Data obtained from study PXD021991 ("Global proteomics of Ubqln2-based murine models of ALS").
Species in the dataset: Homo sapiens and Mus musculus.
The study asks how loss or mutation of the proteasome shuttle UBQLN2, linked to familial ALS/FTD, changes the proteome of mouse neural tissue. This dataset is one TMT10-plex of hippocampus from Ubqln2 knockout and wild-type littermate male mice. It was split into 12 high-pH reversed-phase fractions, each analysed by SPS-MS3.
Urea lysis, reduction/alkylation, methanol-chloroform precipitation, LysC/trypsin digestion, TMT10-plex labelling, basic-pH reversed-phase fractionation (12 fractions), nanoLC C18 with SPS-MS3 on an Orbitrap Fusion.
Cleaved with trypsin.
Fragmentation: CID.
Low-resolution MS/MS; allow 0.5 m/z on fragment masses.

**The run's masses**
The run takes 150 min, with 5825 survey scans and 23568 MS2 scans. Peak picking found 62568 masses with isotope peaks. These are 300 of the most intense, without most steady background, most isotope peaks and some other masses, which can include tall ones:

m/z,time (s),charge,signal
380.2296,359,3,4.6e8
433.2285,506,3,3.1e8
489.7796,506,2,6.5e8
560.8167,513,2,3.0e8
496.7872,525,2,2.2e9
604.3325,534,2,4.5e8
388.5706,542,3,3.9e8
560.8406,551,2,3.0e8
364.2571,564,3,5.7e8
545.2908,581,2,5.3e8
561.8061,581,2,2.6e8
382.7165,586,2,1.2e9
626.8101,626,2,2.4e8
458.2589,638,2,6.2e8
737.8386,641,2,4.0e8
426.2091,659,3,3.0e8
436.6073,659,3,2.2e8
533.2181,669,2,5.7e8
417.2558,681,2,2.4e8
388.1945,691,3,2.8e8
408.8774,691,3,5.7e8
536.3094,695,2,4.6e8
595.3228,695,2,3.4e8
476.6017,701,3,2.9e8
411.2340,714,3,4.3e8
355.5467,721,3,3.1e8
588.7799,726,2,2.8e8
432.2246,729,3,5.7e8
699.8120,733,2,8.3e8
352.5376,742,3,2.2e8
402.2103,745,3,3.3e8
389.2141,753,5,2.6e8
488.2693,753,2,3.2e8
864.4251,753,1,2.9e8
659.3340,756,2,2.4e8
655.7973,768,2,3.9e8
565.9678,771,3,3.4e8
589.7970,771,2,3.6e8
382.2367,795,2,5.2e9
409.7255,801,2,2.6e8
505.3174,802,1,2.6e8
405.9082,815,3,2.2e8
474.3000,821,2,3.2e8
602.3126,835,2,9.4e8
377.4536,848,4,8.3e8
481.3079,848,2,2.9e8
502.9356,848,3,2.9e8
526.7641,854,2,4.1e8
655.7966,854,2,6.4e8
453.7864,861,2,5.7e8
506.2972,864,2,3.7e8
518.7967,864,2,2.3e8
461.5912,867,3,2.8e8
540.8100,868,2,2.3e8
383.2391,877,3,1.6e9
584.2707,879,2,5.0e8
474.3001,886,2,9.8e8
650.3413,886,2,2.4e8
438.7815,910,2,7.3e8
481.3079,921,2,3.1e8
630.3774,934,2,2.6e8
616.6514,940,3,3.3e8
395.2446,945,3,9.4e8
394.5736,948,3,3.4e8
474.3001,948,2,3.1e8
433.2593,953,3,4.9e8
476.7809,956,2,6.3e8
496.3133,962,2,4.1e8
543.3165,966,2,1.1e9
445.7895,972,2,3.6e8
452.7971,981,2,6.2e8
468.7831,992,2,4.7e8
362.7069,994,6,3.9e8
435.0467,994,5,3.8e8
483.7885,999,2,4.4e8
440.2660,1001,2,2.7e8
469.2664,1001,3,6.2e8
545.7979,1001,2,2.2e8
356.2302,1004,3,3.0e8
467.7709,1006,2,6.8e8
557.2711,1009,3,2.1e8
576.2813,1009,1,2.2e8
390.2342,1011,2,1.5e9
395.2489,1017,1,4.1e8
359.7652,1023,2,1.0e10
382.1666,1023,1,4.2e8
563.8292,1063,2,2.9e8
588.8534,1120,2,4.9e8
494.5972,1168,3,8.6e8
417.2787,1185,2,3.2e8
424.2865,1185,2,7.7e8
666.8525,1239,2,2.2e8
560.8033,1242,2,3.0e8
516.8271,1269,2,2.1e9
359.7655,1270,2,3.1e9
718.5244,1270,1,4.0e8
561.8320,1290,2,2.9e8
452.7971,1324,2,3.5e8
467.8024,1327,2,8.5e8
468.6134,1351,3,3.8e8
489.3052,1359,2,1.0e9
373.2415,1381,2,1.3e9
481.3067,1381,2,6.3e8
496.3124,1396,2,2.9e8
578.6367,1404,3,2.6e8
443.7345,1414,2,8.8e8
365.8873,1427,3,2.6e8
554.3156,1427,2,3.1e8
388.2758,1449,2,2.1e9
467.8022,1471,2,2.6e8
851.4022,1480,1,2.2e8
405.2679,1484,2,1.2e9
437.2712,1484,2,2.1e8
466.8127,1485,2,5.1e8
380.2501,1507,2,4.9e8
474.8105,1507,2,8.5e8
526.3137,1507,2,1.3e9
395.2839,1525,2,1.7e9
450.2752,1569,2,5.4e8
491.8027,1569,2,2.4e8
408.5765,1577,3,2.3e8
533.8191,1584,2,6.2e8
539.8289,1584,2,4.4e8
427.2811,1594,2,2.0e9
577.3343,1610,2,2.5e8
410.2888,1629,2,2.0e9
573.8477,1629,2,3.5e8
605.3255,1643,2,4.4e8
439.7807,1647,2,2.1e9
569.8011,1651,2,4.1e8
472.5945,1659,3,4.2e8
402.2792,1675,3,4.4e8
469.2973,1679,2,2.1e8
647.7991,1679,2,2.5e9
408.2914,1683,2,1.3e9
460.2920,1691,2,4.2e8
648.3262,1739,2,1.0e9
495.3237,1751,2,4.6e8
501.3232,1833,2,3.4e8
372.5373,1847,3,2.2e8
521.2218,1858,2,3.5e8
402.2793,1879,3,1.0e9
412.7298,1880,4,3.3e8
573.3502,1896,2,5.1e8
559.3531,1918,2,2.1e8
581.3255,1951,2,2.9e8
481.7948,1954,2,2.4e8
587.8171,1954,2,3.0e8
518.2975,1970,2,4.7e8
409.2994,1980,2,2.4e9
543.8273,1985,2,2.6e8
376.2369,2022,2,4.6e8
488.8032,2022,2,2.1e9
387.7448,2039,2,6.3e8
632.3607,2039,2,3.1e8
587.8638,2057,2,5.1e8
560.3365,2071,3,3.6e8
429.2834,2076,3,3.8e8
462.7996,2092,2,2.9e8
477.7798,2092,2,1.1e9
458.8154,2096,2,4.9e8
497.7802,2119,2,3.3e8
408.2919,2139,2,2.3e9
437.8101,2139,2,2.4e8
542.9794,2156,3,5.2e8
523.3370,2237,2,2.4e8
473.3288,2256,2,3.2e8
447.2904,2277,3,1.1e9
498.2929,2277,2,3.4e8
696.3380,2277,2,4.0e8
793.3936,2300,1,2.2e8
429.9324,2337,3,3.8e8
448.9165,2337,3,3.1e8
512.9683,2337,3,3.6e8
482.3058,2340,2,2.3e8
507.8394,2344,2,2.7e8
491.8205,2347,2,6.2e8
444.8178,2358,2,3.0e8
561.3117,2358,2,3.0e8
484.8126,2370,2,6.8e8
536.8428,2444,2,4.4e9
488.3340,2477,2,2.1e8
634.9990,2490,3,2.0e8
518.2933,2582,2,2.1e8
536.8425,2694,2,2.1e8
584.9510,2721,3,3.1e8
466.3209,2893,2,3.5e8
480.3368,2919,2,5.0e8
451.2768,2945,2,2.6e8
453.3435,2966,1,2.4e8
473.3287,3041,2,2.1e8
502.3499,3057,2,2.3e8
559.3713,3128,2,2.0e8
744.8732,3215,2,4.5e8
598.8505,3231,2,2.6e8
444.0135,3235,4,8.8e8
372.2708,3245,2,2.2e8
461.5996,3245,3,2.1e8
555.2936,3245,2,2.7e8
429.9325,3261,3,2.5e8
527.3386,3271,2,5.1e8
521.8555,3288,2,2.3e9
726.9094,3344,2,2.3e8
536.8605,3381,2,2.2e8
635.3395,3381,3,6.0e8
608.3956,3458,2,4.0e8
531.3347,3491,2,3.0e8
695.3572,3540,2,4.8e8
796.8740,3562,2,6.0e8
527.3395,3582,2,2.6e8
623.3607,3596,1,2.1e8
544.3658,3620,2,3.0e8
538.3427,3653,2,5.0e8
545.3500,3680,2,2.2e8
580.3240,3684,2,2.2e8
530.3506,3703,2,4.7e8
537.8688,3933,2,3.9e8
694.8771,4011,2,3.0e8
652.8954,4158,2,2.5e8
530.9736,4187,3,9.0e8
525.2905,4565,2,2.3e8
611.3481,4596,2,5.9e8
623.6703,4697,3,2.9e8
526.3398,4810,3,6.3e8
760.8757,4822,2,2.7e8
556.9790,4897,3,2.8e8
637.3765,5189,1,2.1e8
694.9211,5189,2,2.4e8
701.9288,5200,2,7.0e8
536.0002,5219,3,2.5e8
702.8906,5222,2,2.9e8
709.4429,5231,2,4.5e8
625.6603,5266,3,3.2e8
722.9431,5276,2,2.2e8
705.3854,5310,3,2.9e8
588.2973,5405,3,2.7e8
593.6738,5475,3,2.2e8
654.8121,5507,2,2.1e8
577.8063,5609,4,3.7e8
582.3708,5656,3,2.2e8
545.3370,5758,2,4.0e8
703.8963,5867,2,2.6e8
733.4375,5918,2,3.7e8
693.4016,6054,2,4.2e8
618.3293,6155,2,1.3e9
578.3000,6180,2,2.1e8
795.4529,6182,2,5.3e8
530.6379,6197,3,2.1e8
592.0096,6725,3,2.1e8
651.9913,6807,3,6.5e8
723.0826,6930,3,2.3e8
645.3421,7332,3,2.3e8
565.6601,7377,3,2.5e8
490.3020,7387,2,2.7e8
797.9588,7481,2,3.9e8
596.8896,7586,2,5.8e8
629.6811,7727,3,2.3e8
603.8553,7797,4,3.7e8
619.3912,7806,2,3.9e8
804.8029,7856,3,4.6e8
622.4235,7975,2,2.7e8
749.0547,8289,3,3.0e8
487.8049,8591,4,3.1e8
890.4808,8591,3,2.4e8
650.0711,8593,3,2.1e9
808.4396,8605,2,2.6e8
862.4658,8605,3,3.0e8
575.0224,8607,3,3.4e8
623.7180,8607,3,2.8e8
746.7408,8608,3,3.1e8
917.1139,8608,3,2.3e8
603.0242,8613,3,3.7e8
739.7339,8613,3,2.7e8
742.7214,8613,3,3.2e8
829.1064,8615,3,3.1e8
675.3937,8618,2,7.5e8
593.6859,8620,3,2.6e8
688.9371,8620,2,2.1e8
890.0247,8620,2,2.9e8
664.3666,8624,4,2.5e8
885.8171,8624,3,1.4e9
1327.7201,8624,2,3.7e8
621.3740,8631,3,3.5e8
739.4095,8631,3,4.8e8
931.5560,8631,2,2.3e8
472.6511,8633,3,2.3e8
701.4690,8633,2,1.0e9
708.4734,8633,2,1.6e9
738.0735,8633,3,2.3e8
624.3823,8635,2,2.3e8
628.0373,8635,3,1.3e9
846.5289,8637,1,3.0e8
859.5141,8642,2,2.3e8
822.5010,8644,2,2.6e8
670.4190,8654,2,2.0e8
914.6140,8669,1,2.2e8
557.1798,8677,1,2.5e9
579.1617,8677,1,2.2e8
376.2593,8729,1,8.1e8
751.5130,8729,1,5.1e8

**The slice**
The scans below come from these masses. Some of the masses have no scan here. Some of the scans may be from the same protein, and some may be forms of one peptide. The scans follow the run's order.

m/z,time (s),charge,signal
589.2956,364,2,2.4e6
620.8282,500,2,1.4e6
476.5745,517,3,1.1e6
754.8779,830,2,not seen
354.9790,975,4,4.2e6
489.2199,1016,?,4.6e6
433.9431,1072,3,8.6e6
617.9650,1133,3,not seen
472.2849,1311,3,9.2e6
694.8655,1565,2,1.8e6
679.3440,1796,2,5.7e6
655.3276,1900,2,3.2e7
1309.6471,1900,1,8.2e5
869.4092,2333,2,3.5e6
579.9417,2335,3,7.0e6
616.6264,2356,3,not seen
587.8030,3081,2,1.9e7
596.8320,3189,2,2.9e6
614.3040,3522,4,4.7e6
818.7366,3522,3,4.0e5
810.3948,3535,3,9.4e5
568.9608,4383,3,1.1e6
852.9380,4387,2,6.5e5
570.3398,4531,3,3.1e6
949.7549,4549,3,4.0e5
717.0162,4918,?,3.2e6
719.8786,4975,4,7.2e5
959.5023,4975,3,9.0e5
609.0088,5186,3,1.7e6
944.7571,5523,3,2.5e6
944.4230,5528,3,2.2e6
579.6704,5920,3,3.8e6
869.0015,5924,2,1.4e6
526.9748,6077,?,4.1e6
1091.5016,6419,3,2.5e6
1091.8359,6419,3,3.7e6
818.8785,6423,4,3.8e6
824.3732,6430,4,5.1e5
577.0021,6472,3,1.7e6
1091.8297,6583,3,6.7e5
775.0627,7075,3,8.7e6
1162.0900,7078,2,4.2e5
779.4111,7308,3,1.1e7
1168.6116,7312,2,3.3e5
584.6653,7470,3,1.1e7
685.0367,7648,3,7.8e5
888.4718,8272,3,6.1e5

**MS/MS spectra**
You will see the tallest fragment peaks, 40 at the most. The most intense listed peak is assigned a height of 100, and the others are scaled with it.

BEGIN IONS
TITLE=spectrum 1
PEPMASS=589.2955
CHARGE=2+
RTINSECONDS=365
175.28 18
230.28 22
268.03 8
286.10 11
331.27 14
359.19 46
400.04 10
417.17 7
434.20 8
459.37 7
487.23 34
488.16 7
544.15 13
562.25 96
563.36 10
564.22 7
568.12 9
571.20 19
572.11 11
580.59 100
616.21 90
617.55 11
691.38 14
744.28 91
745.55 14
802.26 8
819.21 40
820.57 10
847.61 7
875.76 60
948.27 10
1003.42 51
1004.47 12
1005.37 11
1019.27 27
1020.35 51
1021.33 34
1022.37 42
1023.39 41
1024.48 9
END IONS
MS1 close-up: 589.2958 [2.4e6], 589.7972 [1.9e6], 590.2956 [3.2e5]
Assignments:
mz,ion
175.28,y1 +R
434.20,y3 +MQ
562.25,y4 +Q
691.38,y5 +E
819.21,y6 +Q
359.19,b1 +(tmt)-E
487.23,b2 +Q
616.21,b3 +E
744.28,b4 +Q
1003.42,b6 +MQ
286.10,y2-17
417.17,y3-17
802.26,y6-17
331.27,a1
459.37,a2
580.59,p-18^2
488.16,b2 13C
563.36,y4 13C
1004.47,b6 13C
Possible sequences:
  (tmt)-EQEQMQR [99%]

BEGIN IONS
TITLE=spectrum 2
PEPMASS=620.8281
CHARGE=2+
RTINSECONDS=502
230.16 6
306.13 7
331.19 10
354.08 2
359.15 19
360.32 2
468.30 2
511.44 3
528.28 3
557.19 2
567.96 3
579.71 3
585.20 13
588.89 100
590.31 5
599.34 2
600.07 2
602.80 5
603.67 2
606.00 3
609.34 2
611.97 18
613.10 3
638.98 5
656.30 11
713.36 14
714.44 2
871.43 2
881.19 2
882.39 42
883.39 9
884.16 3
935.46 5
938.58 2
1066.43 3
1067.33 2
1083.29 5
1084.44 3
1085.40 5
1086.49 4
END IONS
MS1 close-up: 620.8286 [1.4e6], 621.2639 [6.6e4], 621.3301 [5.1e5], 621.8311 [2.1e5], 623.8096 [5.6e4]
Assignments:
mz,ion
528.28,y5
656.30,y6 +Q
882.39,y8 +PE
359.15,b1 +(tmt)-E
585.20,b3 +PE
713.36,b4 +Q
1066.43,b8
331.19,a1
557.19,a3
611.97,p-18^2
360.32,b1 13C
714.44,b4 13C
883.39,y8 13C
1067.33,b8 13C
Possible sequences:
  (tmt)-EPEQPAGQR [99%]

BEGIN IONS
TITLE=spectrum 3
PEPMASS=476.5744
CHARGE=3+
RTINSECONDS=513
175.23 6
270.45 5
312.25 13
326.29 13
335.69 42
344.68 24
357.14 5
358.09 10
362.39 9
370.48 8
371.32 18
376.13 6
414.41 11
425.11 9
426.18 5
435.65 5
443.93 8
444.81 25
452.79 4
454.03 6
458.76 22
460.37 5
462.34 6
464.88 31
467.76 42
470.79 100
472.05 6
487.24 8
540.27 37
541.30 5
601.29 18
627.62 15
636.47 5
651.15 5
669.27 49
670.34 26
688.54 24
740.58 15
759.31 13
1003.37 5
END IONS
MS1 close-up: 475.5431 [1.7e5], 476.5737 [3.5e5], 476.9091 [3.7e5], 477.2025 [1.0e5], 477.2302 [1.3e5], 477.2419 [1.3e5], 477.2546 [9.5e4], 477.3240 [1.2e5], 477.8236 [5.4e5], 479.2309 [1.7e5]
Assignments:
mz,ion
175.23,y1 +R
312.25,y2 +H
425.11,y3 +L
540.27,y4 +D
669.27,y5 +E
740.58,y6 +A
414.41,y7^2 +S
358.09,b1 +(tmt)-Q
487.24,b2 +E
601.29,b3 +N
688.54,b4 +S
344.68,b4^2
759.31,b5 +A
444.81,b6^2 +E
1003.37,b7 +D
627.62,b9^2 +LH
326.29,y5-18^2
462.34,y8-18^2
435.65,b6-18^2
470.79,p-18^3
541.30,y4 13C
Possible sequences:
  (tmt)-QENSAEDLHR [99%]

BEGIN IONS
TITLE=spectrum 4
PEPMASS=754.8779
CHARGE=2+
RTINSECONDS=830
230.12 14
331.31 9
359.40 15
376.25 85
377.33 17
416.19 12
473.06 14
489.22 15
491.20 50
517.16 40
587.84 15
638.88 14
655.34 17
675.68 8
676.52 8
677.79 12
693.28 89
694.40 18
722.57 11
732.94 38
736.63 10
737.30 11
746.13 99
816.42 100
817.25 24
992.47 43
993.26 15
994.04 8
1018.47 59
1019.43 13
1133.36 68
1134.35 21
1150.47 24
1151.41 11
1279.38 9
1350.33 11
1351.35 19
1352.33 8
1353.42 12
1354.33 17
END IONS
Assignments:
mz,ion
376.25,y1 +K(tmt)
491.20,y2 +D
693.28,y4 +SD
992.47,y7 +PSD
1150.47,y9 +GT
416.19,b2 +(tmt)-EG
517.16,b3 +T
816.42,b6 +PSD
1018.47,b8 +SD
1133.36,b9 +D
331.31,a1
489.22,a3
359.40,b1 or y1-17
746.13,p-18^2
377.33,y1 13C
694.40,y4 13C
817.25,b6 13C
1019.43,b8 13C
1134.35,b9 13C
1151.41,y9 13C
Possible sequences:
  (tmt)-EGTPSDSDDK(tmt) [99%]

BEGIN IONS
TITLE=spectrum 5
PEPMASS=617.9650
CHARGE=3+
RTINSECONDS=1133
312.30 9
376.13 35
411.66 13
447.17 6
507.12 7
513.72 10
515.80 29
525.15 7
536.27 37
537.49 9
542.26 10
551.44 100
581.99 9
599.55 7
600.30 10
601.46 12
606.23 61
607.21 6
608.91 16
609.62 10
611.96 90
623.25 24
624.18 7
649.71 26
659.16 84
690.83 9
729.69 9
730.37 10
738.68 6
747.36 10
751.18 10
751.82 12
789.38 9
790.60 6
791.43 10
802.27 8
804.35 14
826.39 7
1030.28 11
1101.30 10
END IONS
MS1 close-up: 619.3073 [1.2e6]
Assignments:
mz,ion
376.13,y1 +K(tmt)
536.27,y2 +C(cam)
623.25,y3 +S
312.30,y3^2
751.18,y4 +Q
411.66,y5^2 +A
525.15,y7^2 +PE
1030.28,b8
1101.30,b9 +A
551.44,b9^2
659.16,b11^2 +QS
542.26,b9-18^2
649.71,b11-18^2
729.69,b12-18^2
515.80,b8^2 or y7-18^2
606.23,b10-18^2 or y3-17
747.36,y12^2 or b5
804.35,b6 or y5-18
611.96,p-18^3
624.18,y3 13C
Possible sequences:
  (tmt)-EADDSGPEAQSC(cam)K(tmt) [99%]

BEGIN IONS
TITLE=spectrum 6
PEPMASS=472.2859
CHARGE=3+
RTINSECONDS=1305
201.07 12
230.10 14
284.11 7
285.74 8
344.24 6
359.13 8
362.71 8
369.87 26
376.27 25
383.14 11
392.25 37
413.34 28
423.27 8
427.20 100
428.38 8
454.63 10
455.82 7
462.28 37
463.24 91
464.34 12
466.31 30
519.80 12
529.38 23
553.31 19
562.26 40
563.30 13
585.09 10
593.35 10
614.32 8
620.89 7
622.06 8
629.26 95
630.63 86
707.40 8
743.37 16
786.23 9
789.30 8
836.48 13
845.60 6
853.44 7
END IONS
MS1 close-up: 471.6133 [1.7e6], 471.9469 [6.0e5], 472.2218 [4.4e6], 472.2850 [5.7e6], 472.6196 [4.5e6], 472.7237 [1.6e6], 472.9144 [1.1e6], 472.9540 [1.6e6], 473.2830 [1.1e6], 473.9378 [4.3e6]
Assignments:
mz,ion
376.27,y1 +K(tmt)
463.24,y2 +S
562.26,y3 +V
845.60,y6 +PGE
423.27,y6^2
285.74,b3^2 +(tmt)-RPS
362.71,b5^2 +PG
853.44,b6 +E
427.20,b6^2
359.13,y1-17
553.31,b3-17
464.34,y2 13C
563.30,y3 13C
Possible sequences:
  (tmt)-RPSPGEVSK(tmt) [99%]

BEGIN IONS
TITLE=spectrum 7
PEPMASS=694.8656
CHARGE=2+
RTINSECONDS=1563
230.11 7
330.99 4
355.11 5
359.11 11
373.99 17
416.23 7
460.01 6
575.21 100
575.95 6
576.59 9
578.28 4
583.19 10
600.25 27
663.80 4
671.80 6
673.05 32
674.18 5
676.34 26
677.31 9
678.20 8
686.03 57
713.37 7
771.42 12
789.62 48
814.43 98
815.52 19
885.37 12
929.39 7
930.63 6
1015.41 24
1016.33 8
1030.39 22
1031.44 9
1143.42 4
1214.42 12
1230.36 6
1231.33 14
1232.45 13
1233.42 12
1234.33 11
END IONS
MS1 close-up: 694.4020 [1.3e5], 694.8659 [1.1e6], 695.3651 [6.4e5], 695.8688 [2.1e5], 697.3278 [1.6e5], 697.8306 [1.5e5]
Assignments:
mz,ion
373.99,y3 +QAR
600.25,y5 +PE
713.37,y6 +L
814.43,y7 +T
929.39,y8 +D
1030.39,y9 +T
359.11,b1 +(tmt)-E
460.01,b2 +T
575.21,b3 +D
676.34,b4 +T
789.62,b5 +L
1015.41,b7 +PE
1143.42,b8 +Q
1214.42,b9 +A
583.19,y5-17
771.42,b5-18
330.99,a1
686.03,p-18^2
677.31,b4 13C
815.52,y7 13C
1016.33,b7 13C
1031.44,y9 13C
Possible sequences:
  (tmt)-ETDTLPEQAR [99%]

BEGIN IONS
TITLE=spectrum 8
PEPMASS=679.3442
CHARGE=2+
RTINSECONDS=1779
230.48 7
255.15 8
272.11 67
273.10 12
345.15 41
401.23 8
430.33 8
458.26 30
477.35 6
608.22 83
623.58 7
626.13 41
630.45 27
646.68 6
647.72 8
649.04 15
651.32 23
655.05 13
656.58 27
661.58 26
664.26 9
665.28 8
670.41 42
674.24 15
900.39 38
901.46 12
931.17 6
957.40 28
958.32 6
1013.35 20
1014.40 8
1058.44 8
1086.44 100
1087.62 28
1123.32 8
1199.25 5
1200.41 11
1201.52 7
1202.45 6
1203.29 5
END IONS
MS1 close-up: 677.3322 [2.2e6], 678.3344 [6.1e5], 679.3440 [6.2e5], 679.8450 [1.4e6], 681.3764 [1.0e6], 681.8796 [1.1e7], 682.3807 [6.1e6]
Assignments:
mz,ion
272.11,y2 +PR
401.23,y3 +E
674.24,y6 +SGE
900.39,y8 +PE
1013.35,y9 +L
345.15,b1 +(tmt)-D
458.26,b2 +L
957.40,b7
1086.44,b8 +E
255.15,y2-17
430.33,a2
1058.44,a8
670.41,p-18^2
901.46,y8 13C
958.32,b7 13C
1014.40,y9 13C
1087.62,b8 13C
Possible sequences:
  (tmt)-DLPESGEEPR [99%]

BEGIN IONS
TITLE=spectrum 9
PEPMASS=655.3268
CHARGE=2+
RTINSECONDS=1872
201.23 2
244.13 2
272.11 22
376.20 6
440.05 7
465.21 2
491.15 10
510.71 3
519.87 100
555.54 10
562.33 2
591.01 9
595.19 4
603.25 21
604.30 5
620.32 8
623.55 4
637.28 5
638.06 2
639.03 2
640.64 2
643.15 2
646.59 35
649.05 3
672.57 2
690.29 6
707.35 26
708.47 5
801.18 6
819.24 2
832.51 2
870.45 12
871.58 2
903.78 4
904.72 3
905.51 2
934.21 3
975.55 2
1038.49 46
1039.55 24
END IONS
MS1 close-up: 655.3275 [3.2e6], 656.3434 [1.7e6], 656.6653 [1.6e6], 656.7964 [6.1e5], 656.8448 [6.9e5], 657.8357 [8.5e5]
Assignments:
mz,ion
376.20,y1 +K(tmt)
491.15,y2 +D
620.32,y3 +E
707.35,y4 +S
870.45,y5 +Y
1038.49,y7 +PA
519.87,y7^2
555.54,y8^2 +A
591.01,y9^2 +A
272.11,b3 +(ac)-SAA
440.05,b5 +PA
603.25,b6 +Y
819.24,b8 +SE
934.21,b9 +D
510.71,y7-18^2
244.13,a3
646.59,p-18^2
604.30,b6 13C
708.47,y4 13C
871.58,y5 13C
1039.55,y7 13C
Possible sequences:
  (ac)-SAAPAYSEDK(tmt) [99%]

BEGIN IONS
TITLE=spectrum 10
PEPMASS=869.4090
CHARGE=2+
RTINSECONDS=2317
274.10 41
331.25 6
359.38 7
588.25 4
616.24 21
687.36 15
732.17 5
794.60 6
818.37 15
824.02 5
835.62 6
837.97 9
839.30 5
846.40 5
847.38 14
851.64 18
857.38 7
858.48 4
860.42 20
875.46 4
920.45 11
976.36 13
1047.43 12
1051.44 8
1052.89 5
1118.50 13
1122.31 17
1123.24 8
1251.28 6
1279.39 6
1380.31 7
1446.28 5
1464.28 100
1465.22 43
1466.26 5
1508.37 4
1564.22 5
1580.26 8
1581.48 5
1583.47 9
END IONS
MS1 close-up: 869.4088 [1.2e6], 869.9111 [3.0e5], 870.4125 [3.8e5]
Assignments:
mz,ion
274.10,y2 +VR
920.45,y9
1051.44,y10 +M
1122.31,y11 +A
616.24,b3 +(tmt)-EQE
687.36,b4 +A
818.37,b5 +M
875.46,b6 +G
976.36,b7 +T
1047.43,b8 +A
1118.50,b9 +A
846.40,y8-17
857.38,b6-18
331.25,a1
588.25,a3
847.38,a6
860.42,p-18^2
858.48,b6-18 13C
1123.24,y11 13C
Possible sequences:
  (tmt)-EQEAMGTAAC(cam)ADVR [99%]

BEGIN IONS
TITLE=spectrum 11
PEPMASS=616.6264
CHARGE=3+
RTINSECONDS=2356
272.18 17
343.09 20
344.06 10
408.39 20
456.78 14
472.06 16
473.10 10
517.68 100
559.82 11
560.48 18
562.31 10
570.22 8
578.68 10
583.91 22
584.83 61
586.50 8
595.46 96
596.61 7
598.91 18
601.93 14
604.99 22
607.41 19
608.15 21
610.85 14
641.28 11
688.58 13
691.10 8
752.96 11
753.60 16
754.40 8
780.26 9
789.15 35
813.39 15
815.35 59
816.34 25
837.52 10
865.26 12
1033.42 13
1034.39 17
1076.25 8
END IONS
Assignments:
mz,ion
272.18,y2 +PR
343.09,y3 +A
472.06,y4 +E
865.26,y7 +DDY
1033.42,y9 +PA
517.68,y9^2
815.35,b5
456.78,b6^2 +P
607.41,b9^2 +ADD
753.60,b11^2 +YE
789.15,b12^2 +A
837.52,b13^2 +P
610.85,p-18^3
816.34,b5 13C
Possible sequences:
  (tmt)-VNQDEPADDYEAPR [90%]

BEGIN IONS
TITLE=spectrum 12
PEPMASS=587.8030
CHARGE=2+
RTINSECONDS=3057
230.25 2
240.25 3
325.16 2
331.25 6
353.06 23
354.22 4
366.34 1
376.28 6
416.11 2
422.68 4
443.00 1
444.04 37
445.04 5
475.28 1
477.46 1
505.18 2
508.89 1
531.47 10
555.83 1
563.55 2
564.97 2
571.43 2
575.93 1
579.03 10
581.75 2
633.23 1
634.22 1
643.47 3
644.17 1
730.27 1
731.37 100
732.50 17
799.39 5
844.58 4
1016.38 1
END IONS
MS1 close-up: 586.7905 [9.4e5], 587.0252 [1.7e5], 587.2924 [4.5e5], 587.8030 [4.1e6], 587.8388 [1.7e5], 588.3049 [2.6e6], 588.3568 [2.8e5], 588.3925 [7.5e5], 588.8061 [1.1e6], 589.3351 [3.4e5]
Assignments:
mz,ion
376.28,y1 +K(tmt)
505.18,y2 +E
731.37,y4 +PE
844.58,y5 +I
422.68,y5^2
531.47,y7^2 +GC(cam)
331.25,b3 +(ac)-AGC(cam)
444.04,b4 +I
799.39,b7 +PEE
416.11,a4
579.03,p-18^2
445.04,b4 13C
732.50,y4 13C
Possible sequences:
  (ac)-AGC(cam)IPEEK(tmt) [99%]

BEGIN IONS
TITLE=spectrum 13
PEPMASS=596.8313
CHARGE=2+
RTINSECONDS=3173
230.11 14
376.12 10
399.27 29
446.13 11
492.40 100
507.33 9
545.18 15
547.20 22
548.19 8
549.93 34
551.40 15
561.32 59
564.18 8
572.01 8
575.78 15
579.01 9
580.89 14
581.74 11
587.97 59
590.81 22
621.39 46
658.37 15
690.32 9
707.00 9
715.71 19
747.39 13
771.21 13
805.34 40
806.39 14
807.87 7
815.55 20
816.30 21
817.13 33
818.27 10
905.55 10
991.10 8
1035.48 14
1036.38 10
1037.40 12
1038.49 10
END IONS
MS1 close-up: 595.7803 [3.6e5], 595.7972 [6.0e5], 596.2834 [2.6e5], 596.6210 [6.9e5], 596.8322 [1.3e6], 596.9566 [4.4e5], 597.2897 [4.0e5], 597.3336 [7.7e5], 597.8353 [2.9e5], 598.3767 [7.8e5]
Assignments:
mz,ion
747.39,y6
446.13,b2 +(tmt)-SE
545.18,b3 +V
658.37,b4 +I
905.55,b6 +C(cam)S
587.97,p-18^2
Possible sequences:
  (tmt)-SEVIC(cam)SIR [90%]

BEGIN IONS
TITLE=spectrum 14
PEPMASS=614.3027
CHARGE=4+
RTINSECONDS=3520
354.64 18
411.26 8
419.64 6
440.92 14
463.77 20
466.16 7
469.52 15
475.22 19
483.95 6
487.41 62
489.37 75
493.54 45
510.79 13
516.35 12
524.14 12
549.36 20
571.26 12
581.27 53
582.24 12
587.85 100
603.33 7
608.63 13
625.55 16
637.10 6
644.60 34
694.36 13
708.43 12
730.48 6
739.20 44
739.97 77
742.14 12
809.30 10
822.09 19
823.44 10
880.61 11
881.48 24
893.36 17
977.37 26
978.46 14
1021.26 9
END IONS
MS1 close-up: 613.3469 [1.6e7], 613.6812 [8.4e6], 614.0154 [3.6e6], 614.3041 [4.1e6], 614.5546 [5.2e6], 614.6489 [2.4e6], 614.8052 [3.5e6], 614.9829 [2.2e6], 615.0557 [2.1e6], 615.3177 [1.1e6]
Assignments:
mz,ion
524.14,y4
581.27,y5 +G
694.36,y6 +L
809.30,y7 +D
880.61,y8 +A
440.92,y8^2
977.37,y9 +P
489.37,y9^2
893.36,y16^2
739.20,b10^2
493.54,b10^3
823.44,b12^2 +PA
587.85,b13^3 +D
625.55,b14^3 +L
644.60,b15^3 +G
466.16,b2-17
730.48,b10-18^2
582.24,y5 13C
978.46,y9 13C
Possible sequences:
  (tmt)-RPWPQHQC(cam)SAPADLGYEGR [99%]

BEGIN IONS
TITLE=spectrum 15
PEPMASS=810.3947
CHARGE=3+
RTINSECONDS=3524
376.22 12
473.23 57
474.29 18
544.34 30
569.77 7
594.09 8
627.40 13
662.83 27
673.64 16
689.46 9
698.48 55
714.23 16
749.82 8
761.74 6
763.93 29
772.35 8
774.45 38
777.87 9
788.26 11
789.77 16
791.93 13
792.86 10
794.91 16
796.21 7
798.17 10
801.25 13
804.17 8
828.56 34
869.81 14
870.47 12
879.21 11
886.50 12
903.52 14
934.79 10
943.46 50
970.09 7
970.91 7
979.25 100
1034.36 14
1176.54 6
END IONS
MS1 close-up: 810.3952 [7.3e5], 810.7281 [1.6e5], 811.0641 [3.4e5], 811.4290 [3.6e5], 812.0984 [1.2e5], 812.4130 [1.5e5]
Assignments:
mz,ion
376.22,y1 +K(tmt)
473.23,y2 +P
544.34,y3 +A
673.64,y4 +E
774.45,y5 +T
903.52,y6 +E
1034.36,y7 +M
1176.54,y9 +AA
772.35,y12^2 +HN(deam)D
714.23,b4
569.77,b8^2
627.40,b9^2 +D
662.83,b10^2 +A
698.48,b11^2 +A
763.93,b12^2 +M
828.56,b13^2 +E
879.21,b14^2 +T
943.46,b15^2 +E
689.46,b11-18^2
869.81,b14-18^2
970.09,b16-18^2
886.50,b6 or y6-17
979.25,b16^2 or y16^2
474.29,y2 13C
Possible sequences:
  (tmt)-QNLEGDHN(deam)DAAMETEAPK(tmt) [90%]

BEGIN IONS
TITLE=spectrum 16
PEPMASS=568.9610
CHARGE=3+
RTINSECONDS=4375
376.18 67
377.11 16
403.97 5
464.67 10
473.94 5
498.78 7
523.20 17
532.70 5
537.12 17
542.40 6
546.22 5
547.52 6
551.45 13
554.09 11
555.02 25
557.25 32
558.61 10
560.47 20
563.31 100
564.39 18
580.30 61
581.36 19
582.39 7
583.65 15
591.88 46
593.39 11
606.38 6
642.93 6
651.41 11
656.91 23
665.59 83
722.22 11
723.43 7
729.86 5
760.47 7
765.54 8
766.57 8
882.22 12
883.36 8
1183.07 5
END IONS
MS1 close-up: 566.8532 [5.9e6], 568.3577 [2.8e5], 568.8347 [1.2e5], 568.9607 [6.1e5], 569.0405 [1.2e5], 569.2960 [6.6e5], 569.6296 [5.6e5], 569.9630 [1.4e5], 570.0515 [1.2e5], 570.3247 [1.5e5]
Assignments:
mz,ion
376.18,y1 +K(tmt)
523.20,y2 +F
580.30,y3 +G
557.25,y7^2
593.39,b3 +(tmt)-VTY
722.22,b4 +E
882.22,b5 +C(cam)
498.78,b6^2 +N
591.88,b8^2 +EG
665.59,b9^2 +F
554.09,b7-18^2
377.11,y1 13C
581.36,y3 13C
883.36,b5 13C
Possible sequences:
  (tmt)-VTYEC(cam)NEGFK(tmt) [99%]

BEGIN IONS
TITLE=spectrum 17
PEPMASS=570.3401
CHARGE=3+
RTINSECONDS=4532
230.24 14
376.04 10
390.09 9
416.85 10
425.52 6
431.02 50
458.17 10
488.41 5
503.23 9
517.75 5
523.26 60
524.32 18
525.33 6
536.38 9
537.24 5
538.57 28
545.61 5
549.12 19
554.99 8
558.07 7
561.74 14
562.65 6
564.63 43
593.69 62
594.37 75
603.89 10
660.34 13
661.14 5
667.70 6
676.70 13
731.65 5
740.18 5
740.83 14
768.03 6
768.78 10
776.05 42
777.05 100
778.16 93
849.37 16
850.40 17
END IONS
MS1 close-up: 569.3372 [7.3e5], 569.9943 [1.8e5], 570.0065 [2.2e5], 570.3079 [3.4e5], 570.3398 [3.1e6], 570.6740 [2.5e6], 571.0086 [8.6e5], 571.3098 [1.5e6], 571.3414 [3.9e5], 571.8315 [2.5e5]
Assignments:
mz,ion
376.04,y1 +K(tmt)
523.26,y2 +F
849.37,y5 +PND
425.52,y5^2
603.89,y6^2 +K(tmt)
660.34,y7^2 +I
390.09,b1 +(tmt)-C(cam)
503.23,b2 +I
431.02,b3^2 +K(tmt)
536.38,b5^2 +PN
593.69,b6^2 +D
564.63,p-18^3
524.32,y2 13C
Possible sequences:
  (tmt)-C(cam)IK(tmt)PNDFK(tmt) [99%]

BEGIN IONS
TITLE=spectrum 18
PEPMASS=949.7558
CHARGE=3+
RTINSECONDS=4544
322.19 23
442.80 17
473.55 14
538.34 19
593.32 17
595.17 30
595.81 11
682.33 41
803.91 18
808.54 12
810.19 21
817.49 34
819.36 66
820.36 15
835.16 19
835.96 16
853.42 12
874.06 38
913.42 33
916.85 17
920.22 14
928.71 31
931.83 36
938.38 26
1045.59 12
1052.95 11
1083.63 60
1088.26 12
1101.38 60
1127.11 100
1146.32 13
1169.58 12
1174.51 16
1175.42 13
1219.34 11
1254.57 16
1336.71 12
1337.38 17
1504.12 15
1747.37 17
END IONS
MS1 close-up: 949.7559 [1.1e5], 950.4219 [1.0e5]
Assignments:
mz,ion
322.19,y2 +FR
538.34,y4 +SE
595.17,y5 +G
682.33,y6 +S
938.38,y8 +QQ
1101.38,y9 +Y
593.32,b3 +(tmt)-M(ox)ES
819.36,b5 +PE
1045.59,b7 +PE
1174.51,b8 +E
817.49,b12^2
874.06,b13^2 +I
1083.63,b16^2 +YQQ
1127.11,b17^2 +S
1337.38,b21^2
808.54,b12-18^2
1254.57,b20-18^2
820.36,b5 13C
1175.42,b8 13C
Possible sequences:
  (tmt)-M(ox)ESPEPEESQDEIYQQSGSEFR [99%]

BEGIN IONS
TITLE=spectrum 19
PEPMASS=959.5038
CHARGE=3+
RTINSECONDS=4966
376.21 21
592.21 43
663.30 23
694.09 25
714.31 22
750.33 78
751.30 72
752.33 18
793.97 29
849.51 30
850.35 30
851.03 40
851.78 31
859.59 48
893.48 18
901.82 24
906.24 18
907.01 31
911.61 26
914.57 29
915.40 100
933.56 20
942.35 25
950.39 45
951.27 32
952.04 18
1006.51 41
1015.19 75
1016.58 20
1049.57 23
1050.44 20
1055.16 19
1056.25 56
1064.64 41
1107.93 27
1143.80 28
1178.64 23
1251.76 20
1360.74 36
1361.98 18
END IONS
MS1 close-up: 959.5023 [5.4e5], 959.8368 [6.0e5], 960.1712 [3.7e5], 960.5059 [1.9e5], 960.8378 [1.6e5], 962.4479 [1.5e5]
Assignments:
mz,ion
376.21,y1 +K(tmt)
592.21,y3 +SE
663.30,y4 +A
750.33,y5 +S
849.51,y6 +V
950.39,y7 +T
1049.57,y8 +V
850.35,b12^2
914.57,b13^2 +Q
1107.93,b17^2
1055.16,b16-18^2
951.27,y7 13C
Possible sequences:
  (tmt)-RNWISENQEAQNQVTVSASEK(tmt) [99%]

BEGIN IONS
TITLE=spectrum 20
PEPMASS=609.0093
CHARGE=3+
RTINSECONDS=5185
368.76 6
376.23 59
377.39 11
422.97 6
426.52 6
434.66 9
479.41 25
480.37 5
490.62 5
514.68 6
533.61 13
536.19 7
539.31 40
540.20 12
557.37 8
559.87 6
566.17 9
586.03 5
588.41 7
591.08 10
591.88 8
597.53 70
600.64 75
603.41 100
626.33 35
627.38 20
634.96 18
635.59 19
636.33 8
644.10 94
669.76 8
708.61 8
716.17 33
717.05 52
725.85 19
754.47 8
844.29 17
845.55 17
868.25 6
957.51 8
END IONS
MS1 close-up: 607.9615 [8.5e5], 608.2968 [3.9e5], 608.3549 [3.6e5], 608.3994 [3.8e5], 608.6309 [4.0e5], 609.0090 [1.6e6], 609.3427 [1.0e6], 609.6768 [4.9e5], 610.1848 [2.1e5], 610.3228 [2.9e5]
Assignments:
mz,ion
376.23,y1 +K(tmt)
539.31,y2 +Y
626.33,y3 +S
754.47,y4 +Q
434.66,y5^2 +N
844.29,b6
422.97,b6^2
957.51,b7 +L
479.41,b7^2
536.19,b8^2 +N
600.64,b9^2 +Q
644.10,b10^2 +S
725.85,b11^2 +Y
634.96,b10-18^2
377.39,y1 13C
540.20,y2 13C
Possible sequences:
  (tmt)-IAAETELNQSYK(tmt) [99%]

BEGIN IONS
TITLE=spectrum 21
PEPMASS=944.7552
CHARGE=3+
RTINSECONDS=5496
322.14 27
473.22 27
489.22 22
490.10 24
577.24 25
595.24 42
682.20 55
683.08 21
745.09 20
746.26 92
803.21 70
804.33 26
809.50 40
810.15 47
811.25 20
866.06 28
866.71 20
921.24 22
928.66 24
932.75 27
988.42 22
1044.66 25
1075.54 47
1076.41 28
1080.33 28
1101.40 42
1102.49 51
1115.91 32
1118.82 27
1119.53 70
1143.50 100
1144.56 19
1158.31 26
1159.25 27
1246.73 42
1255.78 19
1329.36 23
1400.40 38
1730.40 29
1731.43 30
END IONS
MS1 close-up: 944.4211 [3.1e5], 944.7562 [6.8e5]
Assignments:
mz,ion
322.14,y2 +FR
595.24,y5 +GSE
682.20,y6 +S
810.15,y7 +Q
1101.40,y9 +YQ
490.10,b2 +(tmt)-ME
577.24,b3 +S
803.21,b5 +PE
1158.31,b8 +PEE
745.09,b11^2 +SQD
809.50,b12^2 +E
1730.40,b13 +I
866.06,b13^2
1075.54,b16^2 +YQQ
1255.78,b20^2
1329.36,b21^2 +F
921.24,y8-17
1246.73,b20-18^2
1118.82,b17^2 or y19-18^2
683.08,y6 13C
804.33,b5 13C
811.25,y7 13C
1731.43,b13 13C
Possible sequences:
  (tmt)-MESPEPEESQDEIYQQSGSEFR with an M+1 precursor [90%]

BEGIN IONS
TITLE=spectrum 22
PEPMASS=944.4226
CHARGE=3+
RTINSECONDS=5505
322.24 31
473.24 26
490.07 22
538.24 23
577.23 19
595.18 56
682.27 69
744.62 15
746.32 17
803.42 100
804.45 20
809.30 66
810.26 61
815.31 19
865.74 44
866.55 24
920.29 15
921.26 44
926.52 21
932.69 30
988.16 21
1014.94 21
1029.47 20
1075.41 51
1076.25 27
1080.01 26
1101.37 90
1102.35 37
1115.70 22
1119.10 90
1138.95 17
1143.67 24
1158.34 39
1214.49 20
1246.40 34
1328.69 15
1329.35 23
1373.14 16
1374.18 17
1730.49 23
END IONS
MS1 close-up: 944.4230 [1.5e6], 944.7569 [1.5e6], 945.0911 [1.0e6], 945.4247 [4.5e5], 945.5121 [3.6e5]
Compared with scan 18, this peptide measures about 16.00 Da lighter. Shared peaks include that scan's y2, y4, y5, y6 and y9. Moved by the same mass, divided by the ion's charge: that scan's b3 to 577.23, b5 to 803.42, b7 to 1029.47, b8 to 1158.34, b12^2 to 809.30.
Assignments:
mz,ion
322.24,y2 +FR
538.24,y4 +SE
595.18,y5 +G
682.27,y6 +S
1101.37,y9 +YQQ
1214.49,y10 +I
1014.94,y17^2
490.07,b2 +(tmt)-ME
577.23,b3 +S
803.42,b5 +PE
1029.47,b7 +PE
1158.34,b8 +E
744.62,b11^2 +SQD
809.30,b12^2 +E
1730.49,b13 +I
865.74,b13^2
1075.41,b16^2 +YQQ
1119.10,b17^2 +S
1329.35,b21^2
920.29,y8-18
921.26,y8-17
1246.40,b20-18^2
1138.95,b18-18^2 or b18-17^2
804.45,b5 13C
1102.35,y9 13C
Possible sequences:
  (tmt)-MESPEPEESQDEIYQQSGSEFR [99%]

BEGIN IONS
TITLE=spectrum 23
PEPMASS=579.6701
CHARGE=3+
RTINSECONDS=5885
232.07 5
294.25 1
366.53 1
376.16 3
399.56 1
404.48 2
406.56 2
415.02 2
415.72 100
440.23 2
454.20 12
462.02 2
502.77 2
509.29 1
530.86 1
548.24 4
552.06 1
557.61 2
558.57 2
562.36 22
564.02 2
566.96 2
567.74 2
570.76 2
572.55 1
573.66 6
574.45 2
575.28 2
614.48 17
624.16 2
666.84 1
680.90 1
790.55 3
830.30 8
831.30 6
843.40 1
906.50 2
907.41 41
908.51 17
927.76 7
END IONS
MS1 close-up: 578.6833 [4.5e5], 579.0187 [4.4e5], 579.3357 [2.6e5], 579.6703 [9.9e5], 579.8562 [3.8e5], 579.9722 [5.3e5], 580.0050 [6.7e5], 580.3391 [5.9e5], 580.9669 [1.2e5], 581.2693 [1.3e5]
Assignments:
mz,ion
376.16,y1 +K(tmt)
548.24,y3 +GD
830.30,y6 +PGQ
415.72,y6^2
562.36,y9^2 +PPV
907.41,b7
454.20,b7^2
573.66,p-18^3
908.51,b7 13C
Possible sequences:
  (tmt)-GDVLPPVPGQGDK(tmt) [90%]

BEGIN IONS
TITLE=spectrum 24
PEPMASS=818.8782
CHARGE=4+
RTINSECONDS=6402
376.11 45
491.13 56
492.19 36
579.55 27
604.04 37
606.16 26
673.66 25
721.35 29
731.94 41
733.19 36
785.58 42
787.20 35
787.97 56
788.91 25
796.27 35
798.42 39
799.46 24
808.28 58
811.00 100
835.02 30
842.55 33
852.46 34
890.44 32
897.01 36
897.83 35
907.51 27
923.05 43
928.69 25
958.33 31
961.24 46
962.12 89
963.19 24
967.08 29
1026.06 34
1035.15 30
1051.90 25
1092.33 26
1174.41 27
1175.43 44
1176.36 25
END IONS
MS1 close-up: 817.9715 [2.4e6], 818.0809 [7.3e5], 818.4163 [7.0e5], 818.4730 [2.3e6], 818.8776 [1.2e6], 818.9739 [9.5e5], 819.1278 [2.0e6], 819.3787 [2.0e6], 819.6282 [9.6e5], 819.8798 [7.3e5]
Assignments:
mz,ion
376.11,y1 +K(tmt)
491.13,y2 +D
606.16,y3 +D
835.02,y6 +DGG
1092.33,y8 +QE
958.33,b7
1174.41,b9 +SE
Possible sequences:
  (tmt)-AVNVSEESEWTENSFQGGQEDGGDDK(tmt) [90%]

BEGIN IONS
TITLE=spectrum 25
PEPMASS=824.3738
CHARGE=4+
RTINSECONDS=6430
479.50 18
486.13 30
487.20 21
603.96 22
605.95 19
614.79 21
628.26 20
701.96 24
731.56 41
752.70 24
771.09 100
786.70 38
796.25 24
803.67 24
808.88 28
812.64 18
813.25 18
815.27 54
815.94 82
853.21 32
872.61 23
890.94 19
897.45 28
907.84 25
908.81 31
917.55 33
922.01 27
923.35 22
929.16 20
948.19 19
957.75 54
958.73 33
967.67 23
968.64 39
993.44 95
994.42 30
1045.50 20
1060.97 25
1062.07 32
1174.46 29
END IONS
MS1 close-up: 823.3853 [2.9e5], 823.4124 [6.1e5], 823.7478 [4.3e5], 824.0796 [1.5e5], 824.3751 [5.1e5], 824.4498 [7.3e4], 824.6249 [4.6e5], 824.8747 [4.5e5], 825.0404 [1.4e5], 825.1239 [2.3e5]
Assignments:
mz,ion
614.79,y10^2
917.55,y15^2
1060.97,y17^2 +WT
1045.50,b8
1174.46,b9 +E
486.13,a3
796.25,y13^2 or b12^2
853.21,y14^2 or b13^2
Possible sequences:
  (tmt)-AVNVSEESEWTENSFQGGQEDGGDDK(tmt) with a sodium ion in place of a proton (+21.982 Da) (unlocalised) [40%]
  something else [60%]

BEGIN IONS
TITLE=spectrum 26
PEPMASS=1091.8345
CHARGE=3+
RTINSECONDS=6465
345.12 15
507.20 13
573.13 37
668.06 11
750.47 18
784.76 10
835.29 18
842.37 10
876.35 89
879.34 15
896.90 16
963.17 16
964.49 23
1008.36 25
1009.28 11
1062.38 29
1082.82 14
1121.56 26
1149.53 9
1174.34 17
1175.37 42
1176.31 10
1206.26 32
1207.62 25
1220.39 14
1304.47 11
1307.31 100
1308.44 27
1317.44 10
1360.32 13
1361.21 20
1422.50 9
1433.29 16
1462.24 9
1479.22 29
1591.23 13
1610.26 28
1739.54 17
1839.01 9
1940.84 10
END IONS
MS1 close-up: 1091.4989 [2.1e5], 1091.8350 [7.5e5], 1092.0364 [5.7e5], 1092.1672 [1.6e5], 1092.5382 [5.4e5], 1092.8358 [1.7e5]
Assignments:
mz,ion
835.29,y6
964.49,y7 +E
1149.53,y9 +GQ
1206.26,y10 +G
668.06,y11^2 +Q
784.76,y13^2 +SF
842.37,y14^2 +N
1174.34,b9
1360.32,b10 +W
896.90,b14^2
1062.38,b17^2 +FQG
1317.44,y11-17
Possible sequences:
  (tmt)-AVNVSEESEWTENSFQGGQEDGGDDK(tmt) with an M+1 precursor [80%]
  something else [20%]

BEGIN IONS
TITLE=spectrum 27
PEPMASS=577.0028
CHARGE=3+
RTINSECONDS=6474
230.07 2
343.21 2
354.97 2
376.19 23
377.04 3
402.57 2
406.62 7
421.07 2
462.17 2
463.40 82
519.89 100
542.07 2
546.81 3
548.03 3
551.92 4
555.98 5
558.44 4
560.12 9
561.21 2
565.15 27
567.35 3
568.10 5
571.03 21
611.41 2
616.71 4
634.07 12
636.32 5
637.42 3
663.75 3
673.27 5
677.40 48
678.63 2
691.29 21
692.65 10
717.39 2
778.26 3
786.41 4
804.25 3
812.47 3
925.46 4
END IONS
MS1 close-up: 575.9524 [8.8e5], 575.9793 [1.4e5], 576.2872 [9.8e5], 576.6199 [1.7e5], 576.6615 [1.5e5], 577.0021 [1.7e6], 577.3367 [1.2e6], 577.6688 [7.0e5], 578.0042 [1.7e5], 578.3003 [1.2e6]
Assignments:
mz,ion
376.19,y1 +K(tmt)
691.29,y4 +LDS
812.47,b5
406.62,b5^2
925.46,b6 +L
519.89,b7^2 +L
634.07,b9^2 +LD
677.40,b10^2 +S
560.12,y3-18
673.27,y4-18
463.40,y2 or b6^2
571.03,p-18^3
377.04,y1 13C
561.21,y3-18 13C
Possible sequences:
  (tmt)-NDPQQLLLDSK(tmt) [99%]

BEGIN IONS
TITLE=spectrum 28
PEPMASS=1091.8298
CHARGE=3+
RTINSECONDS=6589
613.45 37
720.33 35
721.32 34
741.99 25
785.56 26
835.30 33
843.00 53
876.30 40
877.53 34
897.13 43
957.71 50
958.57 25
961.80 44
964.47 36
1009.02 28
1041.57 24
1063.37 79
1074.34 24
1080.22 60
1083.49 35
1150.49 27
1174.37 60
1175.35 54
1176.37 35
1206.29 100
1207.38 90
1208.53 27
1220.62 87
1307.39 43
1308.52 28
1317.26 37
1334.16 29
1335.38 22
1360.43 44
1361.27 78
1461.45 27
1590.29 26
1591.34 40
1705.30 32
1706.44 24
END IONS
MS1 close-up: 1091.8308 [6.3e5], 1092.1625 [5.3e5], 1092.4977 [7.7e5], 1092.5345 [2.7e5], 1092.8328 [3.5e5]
Assignments:
mz,ion
720.33,y5
835.30,y6 +D
964.47,y7 +E
1150.49,y9 +GQ(deam)
741.99,y12^2 +FQG
785.56,y13^2 +S
957.71,y16^2 +TEN
613.45,b4
1174.37,b9
1360.43,b10 +W
1461.45,b11 +T
1041.57,y17-18^2
1175.35,b9 13C
Possible sequences:
  (tmt)-AVNVSEESEWTENSFQGGQ(deam)EDGGDDK(tmt) [45%]
  (tmt)-AVNVSEESEWTEN(deam)SFQGGQEDGGDDK(tmt) [30%]
  (tmt)-AVNVSEESEWTENSFQ(deam)GGQEDGGDDK(tmt) [10%]
  something else [15%]
These differ only in where the modification sits.

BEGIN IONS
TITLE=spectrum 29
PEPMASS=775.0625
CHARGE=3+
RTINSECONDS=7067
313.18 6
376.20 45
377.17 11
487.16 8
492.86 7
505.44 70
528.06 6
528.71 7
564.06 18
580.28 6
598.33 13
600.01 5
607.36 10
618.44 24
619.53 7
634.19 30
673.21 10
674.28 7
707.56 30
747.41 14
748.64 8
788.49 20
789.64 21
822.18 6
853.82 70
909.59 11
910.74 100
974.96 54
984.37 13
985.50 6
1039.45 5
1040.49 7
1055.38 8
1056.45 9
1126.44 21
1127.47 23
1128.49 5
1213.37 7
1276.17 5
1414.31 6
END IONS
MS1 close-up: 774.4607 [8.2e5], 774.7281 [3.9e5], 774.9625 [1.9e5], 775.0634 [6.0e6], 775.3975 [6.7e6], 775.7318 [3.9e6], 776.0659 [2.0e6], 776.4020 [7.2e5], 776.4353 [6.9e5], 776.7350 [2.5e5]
Assignments:
mz,ion
376.20,y1 +K(tmt)
505.44,y2 +E
618.44,y3 +L
747.41,y4 +E
910.74,y5 +Y
1039.45,y6 +E
673.21,b4
788.49,b5 +D
984.37,b7 +PV
492.86,b7^2
1055.38,b8 +A
528.71,b8^2
1126.44,b9 +A
564.06,b9^2
1213.37,b10 +S
607.36,b10^2
707.56,b12^2 +AE
853.82,b14^2 +YE
487.16,y2-18
598.33,b10-18^2
377.17,y1 13C
619.53,y3 13C
985.50,b7 13C
Possible sequences:
  (tmt)-NDDVDPVAASAEYELEK(tmt) [99%]

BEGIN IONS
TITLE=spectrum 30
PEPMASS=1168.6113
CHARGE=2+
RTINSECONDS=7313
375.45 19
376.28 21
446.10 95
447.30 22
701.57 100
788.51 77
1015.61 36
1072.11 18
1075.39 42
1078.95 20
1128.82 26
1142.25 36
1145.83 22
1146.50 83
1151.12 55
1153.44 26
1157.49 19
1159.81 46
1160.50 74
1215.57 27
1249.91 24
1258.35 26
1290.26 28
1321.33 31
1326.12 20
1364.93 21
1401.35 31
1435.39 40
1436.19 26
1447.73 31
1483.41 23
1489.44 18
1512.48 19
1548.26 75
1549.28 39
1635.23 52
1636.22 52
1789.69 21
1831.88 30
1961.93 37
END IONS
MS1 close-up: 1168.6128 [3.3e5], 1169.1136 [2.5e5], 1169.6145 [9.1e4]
Assignments:
mz,ion
376.28,y1 +K(tmt)
701.57,y4 +PVE
788.51,y5 +S
1015.61,y7 +NL
1789.69,y14
446.10,b2 +(tmt)-TD
1075.39,b8
1321.33,b10 +VF
1435.39,b11 +N
1831.88,b15
1157.49,b9-17
1159.81,p-18^2
1160.50,p-17^2
Possible sequences:
  (tmt)-TDTGENNNVFNLSPVEK(tmt) [99%]

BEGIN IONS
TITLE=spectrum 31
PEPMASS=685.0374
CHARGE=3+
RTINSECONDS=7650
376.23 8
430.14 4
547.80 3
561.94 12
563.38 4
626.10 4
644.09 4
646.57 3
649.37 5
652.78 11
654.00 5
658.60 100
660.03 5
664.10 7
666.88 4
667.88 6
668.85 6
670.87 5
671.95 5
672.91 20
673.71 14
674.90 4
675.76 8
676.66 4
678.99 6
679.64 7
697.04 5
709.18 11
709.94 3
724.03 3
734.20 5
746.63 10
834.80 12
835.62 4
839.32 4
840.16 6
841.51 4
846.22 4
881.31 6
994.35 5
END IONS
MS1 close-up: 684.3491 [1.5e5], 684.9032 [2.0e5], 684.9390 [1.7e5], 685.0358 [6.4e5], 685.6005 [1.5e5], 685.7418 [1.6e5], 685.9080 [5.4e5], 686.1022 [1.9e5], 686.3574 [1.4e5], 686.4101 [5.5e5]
Assignments:
mz,ion
376.23,y1 +K(tmt)
709.18,y4 +FAD
846.22,y5 +H
734.20,b5
881.31,b6 +F
994.35,b7 +I
672.91,b10^2 +VNH
839.32,b13^2 +FAD
430.14,b2-18
561.94,b3 or y3
746.63,y11^2 or b11^2
Possible sequences:
  (tmt)-MSNTAFIVNHFADK(tmt) [99%]

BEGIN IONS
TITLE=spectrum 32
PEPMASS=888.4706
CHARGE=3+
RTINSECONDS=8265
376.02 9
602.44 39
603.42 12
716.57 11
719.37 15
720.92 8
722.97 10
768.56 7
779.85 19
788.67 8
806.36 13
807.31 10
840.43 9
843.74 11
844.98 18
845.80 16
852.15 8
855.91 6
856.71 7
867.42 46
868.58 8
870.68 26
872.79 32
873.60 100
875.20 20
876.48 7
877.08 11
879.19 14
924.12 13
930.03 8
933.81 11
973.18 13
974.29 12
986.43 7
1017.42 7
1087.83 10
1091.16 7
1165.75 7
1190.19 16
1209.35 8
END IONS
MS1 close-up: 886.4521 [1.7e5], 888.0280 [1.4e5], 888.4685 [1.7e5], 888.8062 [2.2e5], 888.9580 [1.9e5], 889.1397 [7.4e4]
Assignments:
mz,ion
602.44,y3 +PEK(tmt)
716.57,y4 +N
1087.83,y7 +LEE
719.37,b4
806.36,b5 +S
844.98,b13^2
986.43,b7-18
722.97,b11-18^2
603.42,y3 13C
Possible sequences:
  (tmt)-TQFLSPTQNESLLEENPEK(tmt) with an M+1 precursor [75%]
  something else [25%]

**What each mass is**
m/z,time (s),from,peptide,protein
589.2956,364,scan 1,(tmt)-EQEQMQR,Ppp1r9a
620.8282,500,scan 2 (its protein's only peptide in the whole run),(tmt)-EPEQPAGQR,Vav3 (rests on one peptide)
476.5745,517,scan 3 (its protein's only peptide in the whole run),(tmt)-QENSAEDLHR,Dop1b (rests on one peptide)
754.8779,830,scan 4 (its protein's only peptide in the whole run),(tmt)-EGTPSDSDDK(tmt),Clcn2 (rests on one peptide)
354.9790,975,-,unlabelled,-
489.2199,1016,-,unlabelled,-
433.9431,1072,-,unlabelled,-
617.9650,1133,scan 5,(tmt)-EADDSGPEAQSC(cam)K(tmt),Arhgef4
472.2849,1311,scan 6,(tmt)-RPSPGEVSK(tmt),Ppp1r9a
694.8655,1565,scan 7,(tmt)-ETDTLPEQAR,Zdbf2
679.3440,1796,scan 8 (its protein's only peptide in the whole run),(tmt)-DLPESGEEPR,Ranbp3 (rests on one peptide)
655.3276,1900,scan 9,(ac)-SAAPAYSEDK(tmt),Ap3b2
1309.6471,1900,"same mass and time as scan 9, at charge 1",(ac)-SAAPAYSEDK(tmt),Ap3b2
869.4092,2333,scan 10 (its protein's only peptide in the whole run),(tmt)-EQEAMGTAAC(cam)ADVR,Vps52 (rests on one peptide)
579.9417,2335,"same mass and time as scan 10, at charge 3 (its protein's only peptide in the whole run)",(tmt)-EQEAMGTAAC(cam)ADVR,Vps52 (rests on one peptide)
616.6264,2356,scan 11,(tmt)-VNQDEPADDYEAPR,Arhgef4
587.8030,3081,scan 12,(ac)-AGC(cam)IPEEK(tmt),Ppm1e
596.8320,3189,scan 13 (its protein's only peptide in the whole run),(tmt)-SEVIC(cam)SIR,Ptpn3 (rests on one peptide)
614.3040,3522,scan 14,(tmt)-RPWPQHQC(cam)SAPADLGYEGR,Ppm1e
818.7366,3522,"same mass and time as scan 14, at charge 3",(tmt)-RPWPQHQC(cam)SAPADLGYEGR,Ppm1e
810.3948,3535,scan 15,(tmt)-QNLEGDHN(deam)DAAMETEAPK(tmt),Hspa4l
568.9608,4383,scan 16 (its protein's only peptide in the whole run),(tmt)-VTYEC(cam)NEGFK(tmt),Csmd1 (rests on one peptide)
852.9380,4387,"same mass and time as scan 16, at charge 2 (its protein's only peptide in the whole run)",(tmt)-VTYEC(cam)NEGFK(tmt),Csmd1 (rests on one peptide)
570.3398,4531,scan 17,(tmt)-C(cam)IK(tmt)PNDFK(tmt),Myo5a
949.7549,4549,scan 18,(tmt)-M(ox)ESPEPEESQDEIYQQSGSEFR,Pitpnm2
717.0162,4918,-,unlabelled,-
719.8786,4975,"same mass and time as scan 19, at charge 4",(tmt)-RNWISENQEAQNQVTVSASEK(tmt),Pex5l
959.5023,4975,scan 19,(tmt)-RNWISENQEAQNQVTVSASEK(tmt),Pex5l
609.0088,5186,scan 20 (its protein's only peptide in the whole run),(tmt)-IAAETELNQSYK(tmt),Ipo8 (rests on one peptide)
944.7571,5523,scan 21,(tmt)-MESPEPEESQDEIYQQSGSEFR with an M+1 precursor,Pitpnm2
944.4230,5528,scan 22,(tmt)-MESPEPEESQDEIYQQSGSEFR,Pitpnm2
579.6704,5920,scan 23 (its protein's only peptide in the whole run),(tmt)-GDVLPPVPGQGDK(tmt),Robo2 (rests on one peptide)
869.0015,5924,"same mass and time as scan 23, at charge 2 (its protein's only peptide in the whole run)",(tmt)-GDVLPPVPGQGDK(tmt),Robo2 (rests on one peptide)
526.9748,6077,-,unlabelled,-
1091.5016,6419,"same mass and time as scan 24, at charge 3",(tmt)-AVNVSEESEWTENSFQGGQEDGGDDK(tmt),Ppm1e
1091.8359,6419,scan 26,(tmt)-AVNVSEESEWTENSFQGGQEDGGDDK(tmt) with an M+1 precursor (uncertain),"Ppm1e, if the peptide is right"
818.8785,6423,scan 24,(tmt)-AVNVSEESEWTENSFQGGQEDGGDDK(tmt),Ppm1e
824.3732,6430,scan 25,"(tmt)-AVNVSEESEWTENSFQGGQEDGGDDK(tmt), carrying a sodium ion in place of a proton (+21.982 Da) at an undetermined site (only a guess)","Ppm1e, if the peptide is right"
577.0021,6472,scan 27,(tmt)-NDPQQLLLDSK(tmt),Myo5b
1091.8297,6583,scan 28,(tmt)-AVNVSEESEWTENSFQGGQ(deam)EDGGDDK(tmt) (site uncertain),Ppm1e
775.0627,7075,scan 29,(tmt)-NDDVDPVAASAEYELEK(tmt),Ppp1r9a
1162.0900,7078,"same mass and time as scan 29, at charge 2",(tmt)-NDDVDPVAASAEYELEK(tmt),Ppp1r9a
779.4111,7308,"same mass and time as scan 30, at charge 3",(tmt)-TDTGENNNVFNLSPVEK(tmt),Pitpnm2
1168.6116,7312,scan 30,(tmt)-TDTGENNNVFNLSPVEK(tmt),Pitpnm2
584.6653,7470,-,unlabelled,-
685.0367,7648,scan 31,(tmt)-MSNTAFIVNHFADK(tmt),Myo5b
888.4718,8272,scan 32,(tmt)-TQFLSPTQNESLLEENPEK(tmt) with an M+1 precursor (uncertain),"Ap3b2, if the peptide is right"

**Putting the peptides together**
- Scans 1, 6 and 29: 3 peptides of Neurabin-1 (Ppp1r9a, H3BJD6). These scans cover residues 480-496, 839-847 and 1271-1277 of its 1292 residues.
- Scans 5 and 11: 2 peptides of Rho guanine nucleotide exchange factor 4 (Arhgef4, Q7TNR9). These scans cover residues 45-58 and 63-75 of its 484 residues.
- Scans 12, 14, 24 and 28: 3 peptides of Protein phosphatase 1E (Ppm1e, Q80TL0). These scans cover residues 2-9, 491-516 and 524-542 of its 749 residues. Scans 25 and 26 may belong here too.
- Scans 18, 21, 22 and 30: 2 peptides of Membrane-associated phosphatidylinositol transfer protein 2 (Pitpnm2, Q6ZPQ6). These scans cover residues 117-133 and 372-393 of its 1335 residues.
- Scans 27 and 31: 2 peptides of Unconventional myosin-Vb (Myo5b, P21271). These scans cover residues 543-556 and 1775-1785 of its 1818 residues.